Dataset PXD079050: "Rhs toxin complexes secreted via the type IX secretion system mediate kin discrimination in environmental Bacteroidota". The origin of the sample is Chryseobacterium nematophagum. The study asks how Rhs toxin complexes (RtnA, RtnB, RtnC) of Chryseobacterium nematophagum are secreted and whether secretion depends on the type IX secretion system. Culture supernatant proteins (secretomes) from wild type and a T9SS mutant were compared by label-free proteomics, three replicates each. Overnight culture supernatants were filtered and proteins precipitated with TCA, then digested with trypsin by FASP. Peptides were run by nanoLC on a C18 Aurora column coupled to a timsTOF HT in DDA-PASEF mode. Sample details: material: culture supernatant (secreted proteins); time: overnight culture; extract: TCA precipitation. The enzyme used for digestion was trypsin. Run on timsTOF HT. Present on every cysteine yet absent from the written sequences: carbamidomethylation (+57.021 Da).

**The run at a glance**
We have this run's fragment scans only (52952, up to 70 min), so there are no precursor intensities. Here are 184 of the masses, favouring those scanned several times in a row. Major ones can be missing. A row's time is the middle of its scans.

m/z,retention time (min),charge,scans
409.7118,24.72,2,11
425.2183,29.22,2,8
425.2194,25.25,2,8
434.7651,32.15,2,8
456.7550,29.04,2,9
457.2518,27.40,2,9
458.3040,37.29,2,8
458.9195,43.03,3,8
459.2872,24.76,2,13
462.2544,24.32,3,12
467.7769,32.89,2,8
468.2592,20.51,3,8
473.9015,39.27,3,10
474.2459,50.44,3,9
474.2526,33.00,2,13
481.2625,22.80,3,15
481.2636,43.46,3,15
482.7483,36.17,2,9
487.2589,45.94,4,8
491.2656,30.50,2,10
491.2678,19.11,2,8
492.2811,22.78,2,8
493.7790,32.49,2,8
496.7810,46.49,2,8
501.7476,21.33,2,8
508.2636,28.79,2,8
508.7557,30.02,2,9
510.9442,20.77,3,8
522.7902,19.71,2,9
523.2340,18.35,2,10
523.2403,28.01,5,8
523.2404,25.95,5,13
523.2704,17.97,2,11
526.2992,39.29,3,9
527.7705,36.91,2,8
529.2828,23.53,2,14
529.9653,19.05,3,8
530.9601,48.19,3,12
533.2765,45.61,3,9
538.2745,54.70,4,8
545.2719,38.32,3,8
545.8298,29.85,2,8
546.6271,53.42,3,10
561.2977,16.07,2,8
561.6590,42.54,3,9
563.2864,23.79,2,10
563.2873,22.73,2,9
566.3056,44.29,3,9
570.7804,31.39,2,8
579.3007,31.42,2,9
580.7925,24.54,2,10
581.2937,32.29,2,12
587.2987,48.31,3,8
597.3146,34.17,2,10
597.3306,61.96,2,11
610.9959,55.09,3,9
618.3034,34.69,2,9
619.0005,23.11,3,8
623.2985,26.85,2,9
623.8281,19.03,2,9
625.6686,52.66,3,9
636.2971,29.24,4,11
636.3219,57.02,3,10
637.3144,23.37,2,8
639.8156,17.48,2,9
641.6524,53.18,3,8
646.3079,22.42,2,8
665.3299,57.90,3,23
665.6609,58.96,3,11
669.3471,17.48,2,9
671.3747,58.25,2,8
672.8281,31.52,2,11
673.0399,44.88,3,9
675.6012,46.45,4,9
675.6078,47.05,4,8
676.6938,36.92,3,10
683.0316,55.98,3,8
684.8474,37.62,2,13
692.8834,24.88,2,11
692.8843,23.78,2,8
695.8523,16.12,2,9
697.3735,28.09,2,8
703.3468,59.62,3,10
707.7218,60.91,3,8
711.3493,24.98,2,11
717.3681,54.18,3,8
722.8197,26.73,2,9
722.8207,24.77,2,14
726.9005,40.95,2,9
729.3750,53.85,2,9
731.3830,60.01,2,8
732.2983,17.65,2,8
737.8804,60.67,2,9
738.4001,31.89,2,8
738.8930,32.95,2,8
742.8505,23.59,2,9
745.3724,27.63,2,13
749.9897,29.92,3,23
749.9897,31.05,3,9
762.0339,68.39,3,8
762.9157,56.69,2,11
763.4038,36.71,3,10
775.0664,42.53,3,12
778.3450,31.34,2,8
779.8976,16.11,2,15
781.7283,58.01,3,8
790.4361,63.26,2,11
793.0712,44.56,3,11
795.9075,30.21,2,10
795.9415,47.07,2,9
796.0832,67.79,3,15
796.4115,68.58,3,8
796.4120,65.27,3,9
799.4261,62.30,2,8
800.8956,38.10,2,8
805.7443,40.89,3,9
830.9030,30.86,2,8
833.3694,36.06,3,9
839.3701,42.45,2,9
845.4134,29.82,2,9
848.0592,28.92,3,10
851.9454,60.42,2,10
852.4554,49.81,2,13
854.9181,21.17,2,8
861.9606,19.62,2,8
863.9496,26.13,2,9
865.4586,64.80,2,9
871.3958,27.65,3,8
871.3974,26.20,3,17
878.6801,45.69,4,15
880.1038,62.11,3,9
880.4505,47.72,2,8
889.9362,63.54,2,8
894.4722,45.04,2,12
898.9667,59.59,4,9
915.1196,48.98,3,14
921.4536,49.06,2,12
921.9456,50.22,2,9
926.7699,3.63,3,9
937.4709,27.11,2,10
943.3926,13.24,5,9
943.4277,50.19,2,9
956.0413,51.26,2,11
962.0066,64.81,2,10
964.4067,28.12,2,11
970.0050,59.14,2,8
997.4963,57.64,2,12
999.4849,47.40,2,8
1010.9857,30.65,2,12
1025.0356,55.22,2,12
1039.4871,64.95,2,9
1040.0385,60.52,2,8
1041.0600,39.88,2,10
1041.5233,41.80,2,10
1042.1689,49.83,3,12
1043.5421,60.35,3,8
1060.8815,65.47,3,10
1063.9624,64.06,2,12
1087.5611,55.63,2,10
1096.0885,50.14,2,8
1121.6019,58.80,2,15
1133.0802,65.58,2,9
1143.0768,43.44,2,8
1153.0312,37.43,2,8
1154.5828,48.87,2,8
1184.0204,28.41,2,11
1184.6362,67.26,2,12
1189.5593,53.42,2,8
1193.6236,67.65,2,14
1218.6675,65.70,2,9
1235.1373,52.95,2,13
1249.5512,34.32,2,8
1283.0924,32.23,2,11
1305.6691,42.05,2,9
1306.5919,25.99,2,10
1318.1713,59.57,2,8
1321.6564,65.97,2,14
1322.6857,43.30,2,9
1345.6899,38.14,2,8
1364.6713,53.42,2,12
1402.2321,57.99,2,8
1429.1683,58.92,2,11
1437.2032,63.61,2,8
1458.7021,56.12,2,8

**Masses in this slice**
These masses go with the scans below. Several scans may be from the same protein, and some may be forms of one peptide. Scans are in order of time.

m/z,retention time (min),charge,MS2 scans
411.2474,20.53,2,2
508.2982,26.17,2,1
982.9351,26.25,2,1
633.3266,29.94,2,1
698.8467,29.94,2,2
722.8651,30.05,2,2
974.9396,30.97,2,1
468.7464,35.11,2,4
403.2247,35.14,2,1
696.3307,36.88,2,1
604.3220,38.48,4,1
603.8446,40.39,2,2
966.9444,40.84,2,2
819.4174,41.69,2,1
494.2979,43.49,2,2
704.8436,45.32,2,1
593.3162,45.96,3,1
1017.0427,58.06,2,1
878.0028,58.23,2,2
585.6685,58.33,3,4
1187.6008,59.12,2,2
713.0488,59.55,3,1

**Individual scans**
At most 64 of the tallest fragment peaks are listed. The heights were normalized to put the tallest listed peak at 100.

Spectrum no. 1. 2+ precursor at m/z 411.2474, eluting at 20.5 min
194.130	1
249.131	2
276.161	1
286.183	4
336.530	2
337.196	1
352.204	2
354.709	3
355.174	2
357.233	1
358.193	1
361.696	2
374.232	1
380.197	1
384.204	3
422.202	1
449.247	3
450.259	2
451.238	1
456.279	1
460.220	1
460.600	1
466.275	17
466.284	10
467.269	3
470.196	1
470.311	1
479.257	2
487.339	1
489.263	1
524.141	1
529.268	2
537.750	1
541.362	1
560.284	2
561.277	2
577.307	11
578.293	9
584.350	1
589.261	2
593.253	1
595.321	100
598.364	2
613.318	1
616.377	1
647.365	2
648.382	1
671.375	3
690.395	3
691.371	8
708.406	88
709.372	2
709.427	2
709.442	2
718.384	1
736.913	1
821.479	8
Putative peptide: unidentified

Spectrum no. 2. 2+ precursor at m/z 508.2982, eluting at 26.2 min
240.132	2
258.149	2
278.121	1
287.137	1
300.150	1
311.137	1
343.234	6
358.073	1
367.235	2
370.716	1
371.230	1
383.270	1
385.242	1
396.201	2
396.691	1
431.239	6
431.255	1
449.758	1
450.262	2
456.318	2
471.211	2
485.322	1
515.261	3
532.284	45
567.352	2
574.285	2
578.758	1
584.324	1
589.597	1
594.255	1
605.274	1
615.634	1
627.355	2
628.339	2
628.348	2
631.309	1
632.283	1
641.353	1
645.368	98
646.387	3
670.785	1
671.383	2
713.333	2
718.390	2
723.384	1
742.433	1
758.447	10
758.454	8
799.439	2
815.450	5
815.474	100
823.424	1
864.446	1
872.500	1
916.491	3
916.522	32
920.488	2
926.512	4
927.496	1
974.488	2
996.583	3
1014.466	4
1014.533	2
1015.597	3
Putative peptide: SIGLIDNKR
Probability correct: 0.80
Fragment ions:
mz,ion
240.132,b3-H2O
343.234,a4
371.230,b4
515.261,y4-NH3
532.284,y4
627.355,y5-H2O
628.339,y5-NH3
645.368,y5
758.454,y6
815.474,y7
1015.597,p

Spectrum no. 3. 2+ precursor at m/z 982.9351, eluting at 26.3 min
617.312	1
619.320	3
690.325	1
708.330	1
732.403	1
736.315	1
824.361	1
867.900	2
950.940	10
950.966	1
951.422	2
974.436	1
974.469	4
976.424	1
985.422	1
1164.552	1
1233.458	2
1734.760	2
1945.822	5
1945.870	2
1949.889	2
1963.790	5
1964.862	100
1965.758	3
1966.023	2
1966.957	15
Putative peptide: TESM(+15.99)ISM(+15.99)EEYLSDKNR
Probability correct: 0.90
Fragment ions:
mz,ion
619.320,y5
732.403,y6
824.361,y13^2+
867.900,y14^2+
950.940,p-CH4SO^2+
974.436,p-NH3^2+
1233.458,b10
1734.760,y14
1964.862,p

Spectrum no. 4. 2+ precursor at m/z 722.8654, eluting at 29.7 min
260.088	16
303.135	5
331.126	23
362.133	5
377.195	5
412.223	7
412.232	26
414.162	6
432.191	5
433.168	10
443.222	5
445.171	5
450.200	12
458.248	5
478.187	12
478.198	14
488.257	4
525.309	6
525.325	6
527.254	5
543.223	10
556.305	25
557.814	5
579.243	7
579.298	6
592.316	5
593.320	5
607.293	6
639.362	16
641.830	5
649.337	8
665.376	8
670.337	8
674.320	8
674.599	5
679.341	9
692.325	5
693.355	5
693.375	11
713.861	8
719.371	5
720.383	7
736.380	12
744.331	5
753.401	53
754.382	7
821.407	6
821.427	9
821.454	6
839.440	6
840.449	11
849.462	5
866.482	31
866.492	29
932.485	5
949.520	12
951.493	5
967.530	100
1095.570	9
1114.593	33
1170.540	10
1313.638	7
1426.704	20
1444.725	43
Putative peptide: SGDAFTLNNIHQK
Probability correct: 0.99
Fragment ions:
mz,ion
260.088,b3
331.126,b4
412.232,y3
443.222,internal TLNN
450.200,a5
478.198,b5
525.309,y4
557.814,y9^2+
579.243,b6
593.320,y10^2+
639.362,y5
641.830,y11-H2O^2+
670.337,y12-H2O^2+
674.320,b7-H2O
679.341,y12^2+
692.325,b7
713.861,p-H2O^2+
736.380,y6-NH3
753.401,y6
849.462,y7-NH3
866.482,y7
949.520,y8-H2O
967.530,y8
1114.593,y9
1170.540,b11
1444.725,p

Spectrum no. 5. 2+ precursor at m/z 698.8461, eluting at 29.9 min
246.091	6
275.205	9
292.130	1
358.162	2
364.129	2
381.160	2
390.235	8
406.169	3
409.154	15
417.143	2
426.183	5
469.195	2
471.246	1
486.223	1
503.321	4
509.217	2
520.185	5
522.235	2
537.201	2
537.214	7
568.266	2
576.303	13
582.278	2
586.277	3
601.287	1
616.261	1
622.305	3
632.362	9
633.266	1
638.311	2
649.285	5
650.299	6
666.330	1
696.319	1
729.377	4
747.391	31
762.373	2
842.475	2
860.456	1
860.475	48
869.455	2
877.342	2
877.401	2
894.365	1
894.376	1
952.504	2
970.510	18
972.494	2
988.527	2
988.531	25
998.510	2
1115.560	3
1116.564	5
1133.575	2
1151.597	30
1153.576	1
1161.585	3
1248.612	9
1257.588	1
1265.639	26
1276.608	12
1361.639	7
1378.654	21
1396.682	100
Putative peptide: MNYQLDEIDKK
Probability correct: 0.99
Fragment ions:
mz,ion
246.091,b2
275.205,y2
292.130,internal YQ
358.162,internal LDE
381.160,a3
390.235,y3
406.169,internal NYQ
409.154,b3
471.246,internal LDEI
486.223,internal QLDE
503.321,y4
509.217,a4
520.185,b4-NH3
537.214,b4
576.303,y9^2+
622.305,a5
632.362,y5
633.266,b5-NH3
650.299,b5
729.377,y6-H2O
747.391,y6
860.475,y7
877.342,b7-NH3
894.365,b7
988.531,y8
1133.575,y9-H2O
1151.597,y9
1248.612,y10-NH3
1265.639,y10
1396.682,p

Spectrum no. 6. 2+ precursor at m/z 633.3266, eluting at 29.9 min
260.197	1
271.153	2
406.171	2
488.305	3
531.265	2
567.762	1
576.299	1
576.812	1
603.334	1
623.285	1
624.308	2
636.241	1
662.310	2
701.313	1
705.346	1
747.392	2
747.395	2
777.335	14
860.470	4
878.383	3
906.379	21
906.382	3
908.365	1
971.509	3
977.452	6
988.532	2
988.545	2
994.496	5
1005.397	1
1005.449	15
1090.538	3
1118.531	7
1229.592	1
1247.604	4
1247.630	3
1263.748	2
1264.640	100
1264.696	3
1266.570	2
Compared with scan 5, this peptide measures about 131.04 Da lighter. The peaks in common include scan 5's y6, y7, y8 and y9^2+. Shifted by that mass: scan 5's b4 to 406.171 (b3 here).
Putative peptide: NYQLDEIDKK
Probability correct: 0.90
Fragment ions:
mz,ion
406.171,b3
576.299,y9^2+
747.392,y6
860.470,y7
971.509,y8-NH3
988.532,y8
Apparently also in the isolation window: NRPYMDEVLK [z=2] - y2 260.197, b2 271.153, y4 488.305, b4 531.265, y5 603.334, b5 662.310, b6 777.335, b7 906.379, y8 994.496, b8 1005.449, b9 1118.531

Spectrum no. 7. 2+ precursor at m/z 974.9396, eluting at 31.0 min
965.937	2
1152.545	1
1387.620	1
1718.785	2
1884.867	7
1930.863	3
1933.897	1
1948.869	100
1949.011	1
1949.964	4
Putative peptide: TESMISM(+15.99)EEYLSDKNR
Probability correct: 0.55
Fragment ions:
mz,ion
965.937,p-H2O^2+
1387.620,y11
1718.785,y14
1948.869,p

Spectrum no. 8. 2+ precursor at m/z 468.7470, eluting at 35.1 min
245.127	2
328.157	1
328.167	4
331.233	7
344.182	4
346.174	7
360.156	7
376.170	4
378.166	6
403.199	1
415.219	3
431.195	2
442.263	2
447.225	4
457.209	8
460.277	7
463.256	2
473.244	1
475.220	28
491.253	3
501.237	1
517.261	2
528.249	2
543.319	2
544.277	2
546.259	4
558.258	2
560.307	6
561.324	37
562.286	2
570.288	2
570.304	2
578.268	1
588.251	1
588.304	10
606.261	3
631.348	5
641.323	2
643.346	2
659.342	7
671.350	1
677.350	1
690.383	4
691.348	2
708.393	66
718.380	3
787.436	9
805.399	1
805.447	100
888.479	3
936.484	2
Putative peptide: MPFTEIAK
Probability correct: 0.99
Fragment ions:
mz,ion
245.127,internal PF
328.167,internal PFT-H2O
331.233,y3
344.182,internal TEI
346.174,internal PFT
360.156,internal FTE-H2O
376.170,b3
378.166,internal FTE
415.219,internal TEIA
442.263,y4-H2O
460.277,y4
475.220,internal PFTE
491.253,internal FTEI
543.319,y5-H2O
561.324,y5
578.268,a5
588.251,b5-H2O
588.304,internal PFTEI
606.261,b5
659.342,internal PFTEIA
690.383,y6-H2O
708.393,y6
787.436,y7-H2O
805.447,y7
936.484,p

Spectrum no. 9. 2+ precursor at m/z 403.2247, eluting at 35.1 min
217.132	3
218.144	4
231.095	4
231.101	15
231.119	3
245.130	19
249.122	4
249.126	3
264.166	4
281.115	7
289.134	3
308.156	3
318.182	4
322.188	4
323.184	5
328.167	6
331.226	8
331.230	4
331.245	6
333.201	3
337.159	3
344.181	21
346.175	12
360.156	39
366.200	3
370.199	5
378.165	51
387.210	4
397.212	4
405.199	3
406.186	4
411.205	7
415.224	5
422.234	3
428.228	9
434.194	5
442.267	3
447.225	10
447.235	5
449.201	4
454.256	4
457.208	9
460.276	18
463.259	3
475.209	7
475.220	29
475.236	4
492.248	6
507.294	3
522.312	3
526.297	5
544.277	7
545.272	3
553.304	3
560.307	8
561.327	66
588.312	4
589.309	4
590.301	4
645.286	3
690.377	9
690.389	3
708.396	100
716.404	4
Compared with scan 8, the neutral mass is about 131.04 Da lighter. Recurring here: scan 8's y3, y4, y5 and y6. Moved by the same mass: scan 8's b3 to 245.130 (b2 here), b5 to 475.220 (b4 here).
Putative peptide: PFTEIAK
Probability correct: 0.98
Fragment ions:
mz,ion
217.132,a2
245.130,b2
249.126,internal FT
318.182,a3
328.167,b3-H2O
331.230,y3
344.181,internal TEI
346.175,b3
360.156,internal FTE-H2O
378.165,internal FTE
442.267,y4-H2O
447.225,a4
457.208,b4-H2O
460.276,y4
475.220,b4
560.307,a5
561.327,y5
588.312,b5
690.377,y6-H2O
708.396,y6

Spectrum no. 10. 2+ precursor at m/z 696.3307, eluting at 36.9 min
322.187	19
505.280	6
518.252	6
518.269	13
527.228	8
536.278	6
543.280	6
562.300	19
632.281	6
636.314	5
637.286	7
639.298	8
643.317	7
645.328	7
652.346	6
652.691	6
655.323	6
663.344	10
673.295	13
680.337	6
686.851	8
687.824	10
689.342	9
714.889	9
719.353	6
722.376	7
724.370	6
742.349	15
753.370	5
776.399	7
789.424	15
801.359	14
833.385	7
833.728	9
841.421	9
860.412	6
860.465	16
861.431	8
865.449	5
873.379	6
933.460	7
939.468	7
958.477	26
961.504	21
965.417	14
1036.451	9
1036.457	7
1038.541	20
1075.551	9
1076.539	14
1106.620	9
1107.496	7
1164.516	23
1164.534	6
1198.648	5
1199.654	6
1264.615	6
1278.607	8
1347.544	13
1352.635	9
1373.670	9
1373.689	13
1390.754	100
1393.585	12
Putative peptide: NLGAAYQFYCGK
Probability correct: 0.90
Fragment ions:
mz,ion
527.228,y4
639.298,y11^2+
965.417,y7
1036.457,y8
1107.496,y9
1164.516,y10

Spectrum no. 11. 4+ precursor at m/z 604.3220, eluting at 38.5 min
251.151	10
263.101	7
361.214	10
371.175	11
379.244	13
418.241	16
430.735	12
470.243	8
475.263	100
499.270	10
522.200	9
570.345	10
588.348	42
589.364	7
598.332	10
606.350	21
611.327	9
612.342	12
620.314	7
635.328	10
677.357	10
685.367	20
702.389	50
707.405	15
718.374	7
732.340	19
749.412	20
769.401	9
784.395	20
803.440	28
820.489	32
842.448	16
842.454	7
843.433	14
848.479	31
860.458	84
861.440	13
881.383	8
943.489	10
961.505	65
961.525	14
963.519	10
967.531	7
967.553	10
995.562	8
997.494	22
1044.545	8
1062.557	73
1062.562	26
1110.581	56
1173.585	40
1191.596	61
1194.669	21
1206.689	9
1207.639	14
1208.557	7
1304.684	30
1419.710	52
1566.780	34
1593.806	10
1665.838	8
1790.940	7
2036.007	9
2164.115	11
Putative peptide: LHKPLCVFDLETTGTNIGKDR
Probability correct: 0.99
Fragment ions:
mz,ion
251.151,b2
263.101,internal FD
371.175,internal PLC
379.244,b3
418.241,y3
430.735,y8^2+
470.243,internal PLCV
475.263,y4
499.270,internal KPLC
522.200,internal CVFD
570.345,y5-H2O
588.348,y5
612.342,b10^2+
685.367,y6-NH3
702.389,y6
718.374,b12-H2O^2+
732.340,internal PLCVFD
749.412,b6
769.401,b13-NH3^2+
803.440,y7
820.489,a7
842.448,y8-H2O
843.433,y8-NH3
848.479,b7
860.458,y8
943.489,y9-H2O
961.505,y9
967.553,a8
995.562,b8
1044.545,y10-H2O
1062.557,y10
1110.581,b9
1173.585,y11-H2O
1191.596,y11
1207.639,p^2+
1304.684,y12
1419.710,y13
1566.780,y14
1593.806,b14-H2O
1665.838,y15
2036.007,y18
2164.115,y19

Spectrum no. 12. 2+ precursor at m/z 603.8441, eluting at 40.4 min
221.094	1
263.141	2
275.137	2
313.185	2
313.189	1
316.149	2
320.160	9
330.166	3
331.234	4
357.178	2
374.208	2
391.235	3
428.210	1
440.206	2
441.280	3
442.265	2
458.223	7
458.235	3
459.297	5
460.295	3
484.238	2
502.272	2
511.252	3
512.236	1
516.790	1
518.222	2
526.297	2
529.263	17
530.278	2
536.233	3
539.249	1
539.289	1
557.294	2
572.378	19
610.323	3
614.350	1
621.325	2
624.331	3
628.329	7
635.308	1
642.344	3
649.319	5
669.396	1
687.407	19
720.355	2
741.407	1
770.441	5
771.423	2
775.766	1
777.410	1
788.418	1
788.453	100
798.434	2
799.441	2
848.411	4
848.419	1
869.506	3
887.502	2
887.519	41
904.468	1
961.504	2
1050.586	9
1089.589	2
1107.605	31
Putative peptide: VGYVTDLQALK
Probability correct: 0.99
Fragment ions:
mz,ion
221.094,internal GY
263.141,internal YV
313.189,internal LQA
316.149,internal VTD
320.160,b3
330.166,internal TDL
331.234,y3
357.178,internal DLQ
441.280,y4-H2O
442.265,y4-NH3
458.223,internal TDLQ
459.297,y4
502.272,b5-H2O
516.790,y9-H2O^2+
572.378,y5
635.308,b6
669.396,y6-H2O
687.407,y6
770.441,y7-H2O
771.423,y7-NH3
788.453,y7
869.506,y8-H2O
887.519,y8
1050.586,y9
1089.589,y10-H2O
1107.605,y10

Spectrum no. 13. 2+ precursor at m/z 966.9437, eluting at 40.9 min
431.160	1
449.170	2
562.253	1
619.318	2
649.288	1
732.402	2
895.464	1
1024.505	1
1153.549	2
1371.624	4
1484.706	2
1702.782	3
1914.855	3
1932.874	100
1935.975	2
Compared with scan 3, this peptide measures about 31.98 Da lighter. Shared peaks include that scan's y5 and y6. Shifted by that mass: scan 3's y14 to 1702.782.
Putative peptide: TESMISMEEYLSDKNR
Probability correct: 0.99
Fragment ions:
mz,ion
431.160,b4-H2O
449.170,b4
562.253,b5
619.318,y5
649.288,b6
732.402,y6
895.464,y7
1024.505,y8
1153.549,y9
1371.624,y11
1484.706,y12
1702.782,y14
1932.874,p

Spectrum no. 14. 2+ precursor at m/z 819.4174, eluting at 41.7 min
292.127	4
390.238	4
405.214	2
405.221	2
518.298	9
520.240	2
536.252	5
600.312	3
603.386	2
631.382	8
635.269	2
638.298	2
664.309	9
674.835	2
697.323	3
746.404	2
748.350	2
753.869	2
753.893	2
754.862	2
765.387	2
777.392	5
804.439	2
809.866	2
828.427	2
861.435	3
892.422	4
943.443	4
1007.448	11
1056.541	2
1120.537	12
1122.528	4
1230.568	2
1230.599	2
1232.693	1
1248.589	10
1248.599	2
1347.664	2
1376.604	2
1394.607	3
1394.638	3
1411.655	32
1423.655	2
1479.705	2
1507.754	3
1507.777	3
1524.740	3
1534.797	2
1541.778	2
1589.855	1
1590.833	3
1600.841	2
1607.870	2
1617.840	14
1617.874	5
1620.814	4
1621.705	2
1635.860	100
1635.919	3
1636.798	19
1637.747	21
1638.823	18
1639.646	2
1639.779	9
Putative peptide: IIYQIDDIQDVM(+15.99)R
Probability correct: 0.99
Fragment ions:
mz,ion
390.238,b3
405.214,internal IYQ
518.298,b4
520.240,internal YQID
536.252,y4
600.312,y5-CH4SO
603.386,a5
631.382,b5
664.309,y5
697.323,y11-H2O^2+
746.404,b6
753.869,y12-H2O^2+
777.392,y6
828.427,y7-CH4SO
861.435,b7
892.422,y7
943.443,y8-CH4SO
1007.448,y8
1120.537,y9
1248.589,y10
1347.664,y11-CH4SO
1394.638,y11-NH3
1411.655,y11
1524.740,y12

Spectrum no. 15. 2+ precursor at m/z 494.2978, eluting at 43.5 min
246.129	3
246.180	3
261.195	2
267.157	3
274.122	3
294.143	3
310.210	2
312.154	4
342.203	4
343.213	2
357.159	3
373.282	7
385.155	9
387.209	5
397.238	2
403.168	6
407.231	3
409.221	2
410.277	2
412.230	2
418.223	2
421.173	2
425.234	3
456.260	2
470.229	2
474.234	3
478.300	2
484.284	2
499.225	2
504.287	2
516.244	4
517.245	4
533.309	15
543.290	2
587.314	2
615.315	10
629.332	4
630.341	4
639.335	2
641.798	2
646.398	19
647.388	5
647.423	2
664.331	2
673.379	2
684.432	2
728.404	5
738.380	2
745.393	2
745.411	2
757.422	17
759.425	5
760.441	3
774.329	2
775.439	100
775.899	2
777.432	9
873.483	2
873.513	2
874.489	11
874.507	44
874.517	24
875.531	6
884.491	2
Putative peptide: IVEICILK
Probability correct: 0.99
Fragment ions:
mz,ion
246.129,internal IC-CO
267.157,y4^2+
274.122,internal IC
342.203,b3
373.282,y3
385.155,internal EIC-H2O
387.209,internal ICI
403.168,internal EIC
533.309,y4
615.315,b5
646.398,y5
728.404,b6
757.422,y6-H2O
775.439,y6
874.507,y7

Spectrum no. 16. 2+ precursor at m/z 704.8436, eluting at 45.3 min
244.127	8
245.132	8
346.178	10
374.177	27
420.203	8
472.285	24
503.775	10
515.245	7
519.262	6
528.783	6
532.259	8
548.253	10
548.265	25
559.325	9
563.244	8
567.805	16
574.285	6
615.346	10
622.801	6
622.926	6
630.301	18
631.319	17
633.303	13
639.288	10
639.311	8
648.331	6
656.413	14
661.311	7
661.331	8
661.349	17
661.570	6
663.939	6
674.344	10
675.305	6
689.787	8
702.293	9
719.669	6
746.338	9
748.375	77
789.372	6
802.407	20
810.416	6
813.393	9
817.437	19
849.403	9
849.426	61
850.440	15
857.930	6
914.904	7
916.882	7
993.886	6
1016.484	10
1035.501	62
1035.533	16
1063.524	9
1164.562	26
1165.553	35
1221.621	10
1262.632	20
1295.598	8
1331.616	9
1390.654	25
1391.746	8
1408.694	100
Putative peptide: no confident match

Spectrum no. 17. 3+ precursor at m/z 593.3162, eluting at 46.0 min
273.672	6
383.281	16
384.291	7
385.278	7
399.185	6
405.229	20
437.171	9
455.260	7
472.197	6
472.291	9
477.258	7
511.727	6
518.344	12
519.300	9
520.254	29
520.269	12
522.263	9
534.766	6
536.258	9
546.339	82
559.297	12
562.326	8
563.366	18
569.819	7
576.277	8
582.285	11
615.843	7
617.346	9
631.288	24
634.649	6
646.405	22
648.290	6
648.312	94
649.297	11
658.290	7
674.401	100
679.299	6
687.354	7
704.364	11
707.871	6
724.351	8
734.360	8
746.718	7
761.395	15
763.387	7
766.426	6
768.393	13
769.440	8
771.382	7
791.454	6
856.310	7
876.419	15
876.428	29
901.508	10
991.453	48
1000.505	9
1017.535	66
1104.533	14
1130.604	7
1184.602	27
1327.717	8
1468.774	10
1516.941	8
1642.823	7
Putative peptide: RIIYQIDDIQDVMR
Probability correct: 0.99
Fragment ions:
mz,ion
273.672,b4^2+
383.281,b3
405.229,y3
518.344,a4
520.254,y4
546.339,b4
631.288,y5-NH3
646.405,a5
648.312,y5
674.401,b5
687.354,b11^2+
761.395,y6
876.428,y7
991.453,y8
1000.505,b8-NH3
1017.535,b8
1104.533,y9
1130.604,b9

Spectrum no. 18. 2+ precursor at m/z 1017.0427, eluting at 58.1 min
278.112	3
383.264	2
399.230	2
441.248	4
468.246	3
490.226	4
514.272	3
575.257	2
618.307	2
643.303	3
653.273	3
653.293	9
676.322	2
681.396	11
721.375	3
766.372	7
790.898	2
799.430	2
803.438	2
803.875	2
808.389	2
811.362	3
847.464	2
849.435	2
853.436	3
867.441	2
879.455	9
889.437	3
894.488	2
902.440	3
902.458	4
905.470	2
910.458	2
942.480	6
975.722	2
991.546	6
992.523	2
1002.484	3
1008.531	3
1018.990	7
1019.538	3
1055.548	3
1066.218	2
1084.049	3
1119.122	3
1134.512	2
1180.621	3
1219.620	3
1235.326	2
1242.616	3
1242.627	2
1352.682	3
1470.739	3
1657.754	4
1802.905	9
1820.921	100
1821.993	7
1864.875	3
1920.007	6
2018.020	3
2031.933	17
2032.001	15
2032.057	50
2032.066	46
Putative peptide: IVPNSGISSWILLYNDGGK
Probability correct: 0.90
Fragment ions:
mz,ion
490.226,y5
653.293,y6
681.396,b7
766.372,y7
853.436,y16-H2O^2+
879.455,y8
902.458,y17-NH3^2+
992.523,y9
1008.531,p-NH3^2+
1352.682,y12
1802.905,y17-H2O
1820.921,y17
1920.007,y18

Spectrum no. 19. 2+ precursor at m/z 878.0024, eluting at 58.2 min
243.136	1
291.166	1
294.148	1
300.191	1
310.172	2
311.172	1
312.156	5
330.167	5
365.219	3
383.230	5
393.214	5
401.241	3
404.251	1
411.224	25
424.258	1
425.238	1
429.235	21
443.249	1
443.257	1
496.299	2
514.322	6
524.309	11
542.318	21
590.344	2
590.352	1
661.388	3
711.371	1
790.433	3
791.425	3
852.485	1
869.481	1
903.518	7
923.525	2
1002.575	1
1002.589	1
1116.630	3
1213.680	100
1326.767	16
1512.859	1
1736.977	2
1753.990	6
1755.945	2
Putative peptide: ELSVIPNVIEASVISGK
Probability correct: 0.99
Fragment ions:
mz,ion
243.136,b2
291.166,y3
300.191,internal LSV
311.172,internal PNV
312.156,b3-H2O
330.167,b3
401.241,a4
404.251,y4
411.224,b4-H2O
424.258,internal VIPN
429.235,b4
443.257,y9-H2O^2+
514.322,a5
524.309,b5-H2O
542.318,b5
590.352,y6
661.388,y7
790.433,y8
852.485,b8
869.481,p-NH3^2+
903.518,y9
1002.589,y10
1116.630,y11
1213.680,y12
1326.767,y13
1512.859,y15

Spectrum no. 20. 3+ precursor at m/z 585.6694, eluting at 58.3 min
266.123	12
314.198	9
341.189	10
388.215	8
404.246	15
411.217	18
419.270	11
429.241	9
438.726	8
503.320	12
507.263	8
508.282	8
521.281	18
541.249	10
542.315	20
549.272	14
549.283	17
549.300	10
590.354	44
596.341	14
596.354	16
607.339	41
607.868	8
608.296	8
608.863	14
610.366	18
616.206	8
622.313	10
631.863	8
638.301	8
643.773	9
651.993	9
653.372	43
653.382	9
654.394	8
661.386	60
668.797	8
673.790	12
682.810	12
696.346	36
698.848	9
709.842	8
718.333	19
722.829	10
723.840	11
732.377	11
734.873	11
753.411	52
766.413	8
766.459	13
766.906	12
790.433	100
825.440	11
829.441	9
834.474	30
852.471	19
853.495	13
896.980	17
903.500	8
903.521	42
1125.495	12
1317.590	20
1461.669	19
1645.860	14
The same neutral mass as scan 19, at another charge and at about the same time. Recurring here: scan 19's b4, b5, b8, y4, y6, y7, y8 and y9.
Putative peptide: ELSVIPNVIEASVISGK
Probability correct: 0.99
Fragment ions:
mz,ion
404.246,y4
411.217,b4-H2O
429.241,b4
503.320,y5
542.315,b5
590.354,y6
607.339,y12^2+
661.386,y7
753.411,b7
790.433,y8
834.474,b8-H2O
852.471,b8
903.521,y9

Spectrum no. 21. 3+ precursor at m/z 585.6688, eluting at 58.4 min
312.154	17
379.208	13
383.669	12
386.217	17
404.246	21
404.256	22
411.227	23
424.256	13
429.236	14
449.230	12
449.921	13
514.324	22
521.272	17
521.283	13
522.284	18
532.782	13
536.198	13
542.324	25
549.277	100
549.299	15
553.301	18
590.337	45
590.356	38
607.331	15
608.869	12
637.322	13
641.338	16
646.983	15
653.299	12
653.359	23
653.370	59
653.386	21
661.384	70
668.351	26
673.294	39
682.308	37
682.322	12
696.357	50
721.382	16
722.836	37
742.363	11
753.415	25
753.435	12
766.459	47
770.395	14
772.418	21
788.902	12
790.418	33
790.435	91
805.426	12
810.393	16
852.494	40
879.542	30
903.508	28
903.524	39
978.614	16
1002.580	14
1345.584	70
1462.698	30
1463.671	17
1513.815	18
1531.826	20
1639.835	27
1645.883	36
The same precursor as scan 20 and at about the same time. The peaks in common include scan 20's b5, b7, y4, y6, y7, y8, y9 and y12^2+.
Putative peptide: ELSVIPNVIEASVISGK
Probability correct: 0.99
Fragment ions:
mz,ion
312.154,b3-H2O
404.246,y4
411.227,b4-H2O
424.256,internal VIPN
429.236,b4
514.324,a5
542.324,b5
553.301,internal PNVIE
590.356,y6
607.331,y12^2+
661.384,y7
753.415,b7
772.418,y8-H2O
790.435,y8
852.494,b8
903.508,y9
1002.580,y10

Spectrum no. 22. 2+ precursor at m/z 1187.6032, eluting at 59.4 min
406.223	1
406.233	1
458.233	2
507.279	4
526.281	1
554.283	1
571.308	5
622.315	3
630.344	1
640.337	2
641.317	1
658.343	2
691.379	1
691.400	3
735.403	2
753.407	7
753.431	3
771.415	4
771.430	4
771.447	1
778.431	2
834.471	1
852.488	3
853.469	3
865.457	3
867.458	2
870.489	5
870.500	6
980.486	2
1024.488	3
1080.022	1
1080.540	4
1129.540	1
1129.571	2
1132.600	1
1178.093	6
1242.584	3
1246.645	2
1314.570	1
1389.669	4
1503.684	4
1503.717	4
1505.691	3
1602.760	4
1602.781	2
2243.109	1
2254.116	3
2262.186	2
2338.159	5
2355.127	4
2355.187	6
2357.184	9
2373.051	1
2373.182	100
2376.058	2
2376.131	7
Putative peptide: no confident match
Part of the spectrum fits: ITLNESIVNFDFDSSALTSTAK [z=2] - y4 406.233, y5 507.279, b5 571.308, b6 658.343, y7 691.400, b7 771.430, y8 778.431, y9 865.457, b8 870.489, y10 980.486, y12 1242.584, y15 1602.760

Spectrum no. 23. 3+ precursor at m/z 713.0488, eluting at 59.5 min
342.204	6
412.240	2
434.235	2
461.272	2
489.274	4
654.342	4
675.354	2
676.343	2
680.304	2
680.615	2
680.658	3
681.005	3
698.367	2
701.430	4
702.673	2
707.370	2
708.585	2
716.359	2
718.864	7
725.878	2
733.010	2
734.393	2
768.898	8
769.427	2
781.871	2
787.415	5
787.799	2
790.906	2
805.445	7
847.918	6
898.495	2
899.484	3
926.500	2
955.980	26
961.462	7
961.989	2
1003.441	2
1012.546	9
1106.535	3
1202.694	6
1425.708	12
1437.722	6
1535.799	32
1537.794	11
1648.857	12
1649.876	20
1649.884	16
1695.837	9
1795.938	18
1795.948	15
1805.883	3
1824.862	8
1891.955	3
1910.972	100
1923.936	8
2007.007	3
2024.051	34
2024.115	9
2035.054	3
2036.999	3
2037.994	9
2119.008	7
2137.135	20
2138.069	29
Putative peptide: ILDFLVENTRMPFTEIAK
Probability correct: 0.90
Fragment ions:
mz,ion
342.204,b3
489.274,b4
654.342,y11^2+
675.354,y17^3+
701.430,b6
707.370,p-NH3^3+
718.864,y12^2+
805.445,y7
926.500,b8-H2O
955.980,y16^2+
1012.546,y17^2+
1535.799,y13
1648.857,y14
1795.938,y15
1910.972,y16
2007.007,y17-NH3
2024.051,y17
2137.135,p

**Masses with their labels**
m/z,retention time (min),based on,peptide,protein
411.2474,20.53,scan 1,unassigned,-
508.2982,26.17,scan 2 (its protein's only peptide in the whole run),SIGLIDNKR (uncertain),"YfhO family protein (A0A3M7TE37), if the peptide is right (rests on one peptide)"
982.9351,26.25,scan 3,TESM(+15.99)ISM(+15.99)EEYLSDKNR,AsnC family transcriptional regulator (A0A3M7TJD9)
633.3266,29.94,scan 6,NYQLDEIDKK,AsnC family transcriptional regulator (A0A3M7TJD9)
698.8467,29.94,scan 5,MNYQLDEIDKK,AsnC family transcriptional regulator (A0A3M7TJD9)
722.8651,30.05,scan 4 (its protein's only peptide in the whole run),SGDAFTLNNIHQK,GreA/GreB family elongation factor (A0A3M7THF7) (rests on one peptide)
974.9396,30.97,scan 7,TESMISM(+15.99)EEYLSDKNR (uncertain),"AsnC family transcriptional regulator (A0A3M7TJD9), if the peptide is right"
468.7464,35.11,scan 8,MPFTEIAK,AsnC family transcriptional regulator (A0A3M7TJD9)
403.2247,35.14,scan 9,PFTEIAK,AsnC family transcriptional regulator (A0A3M7TJD9)
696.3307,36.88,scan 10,NLGAAYQFYCGK,3'-5' exonuclease (A0A3M7LB19)
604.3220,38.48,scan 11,LHKPLCVFDLETTGTNIGKDR,3'-5' exonuclease (A0A3M7LB19)
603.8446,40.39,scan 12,VGYVTDLQALK,WG repeat-containing protein (A0A3M7LFH4)
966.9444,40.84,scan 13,TESMISMEEYLSDKNR,AsnC family transcriptional regulator (A0A3M7TJD9)
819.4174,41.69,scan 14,IIYQIDDIQDVM(+15.99)R,AsnC family transcriptional regulator (A0A3M7TJD9)
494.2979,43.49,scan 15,IVEICILK,3'-5' exonuclease (A0A3M7LB19)
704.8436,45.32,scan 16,unassigned,-
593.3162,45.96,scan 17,RIIYQIDDIQDVMR,AsnC family transcriptional regulator (A0A3M7TJD9)
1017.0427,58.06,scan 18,IVPNSGISSWILLYNDGGK,WG repeat-containing protein (A0A3M7LFH4)
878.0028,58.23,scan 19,ELSVIPNVIEASVISGK,AsnC family transcriptional regulator (A0A3M7TJD9)
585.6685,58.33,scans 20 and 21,ELSVIPNVIEASVISGK,AsnC family transcriptional regulator (A0A3M7TJD9)
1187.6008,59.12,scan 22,unassigned,-
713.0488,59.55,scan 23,ILDFLVENTRMPFTEIAK,AsnC family transcriptional regulator (A0A3M7TJD9)

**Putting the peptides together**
- Scans 3, 5, 6, 8, 9, 13, 14, 17, 19, 20, 21 and 23: 9 peptides of AsnC family transcriptional regulator (D1631_15395, A0A3M7TJD9). These scans cover residues 1-29, 87-103 and 120-149 of its 156 residues. Scan 7 may belong here too.
- Scans 10, 11 and 15: 3 peptides of 3'-5' exonuclease (D1632_06225, A0A3M7LB19). These scans cover residues 5-33 and 135-146 of its 257 residues.
- Scans 12 and 18: 2 peptides of WG repeat-containing protein (D1632_02405, A0A3M7LFH4). These scans cover residues 38-56 and 96-106 of its 224 residues.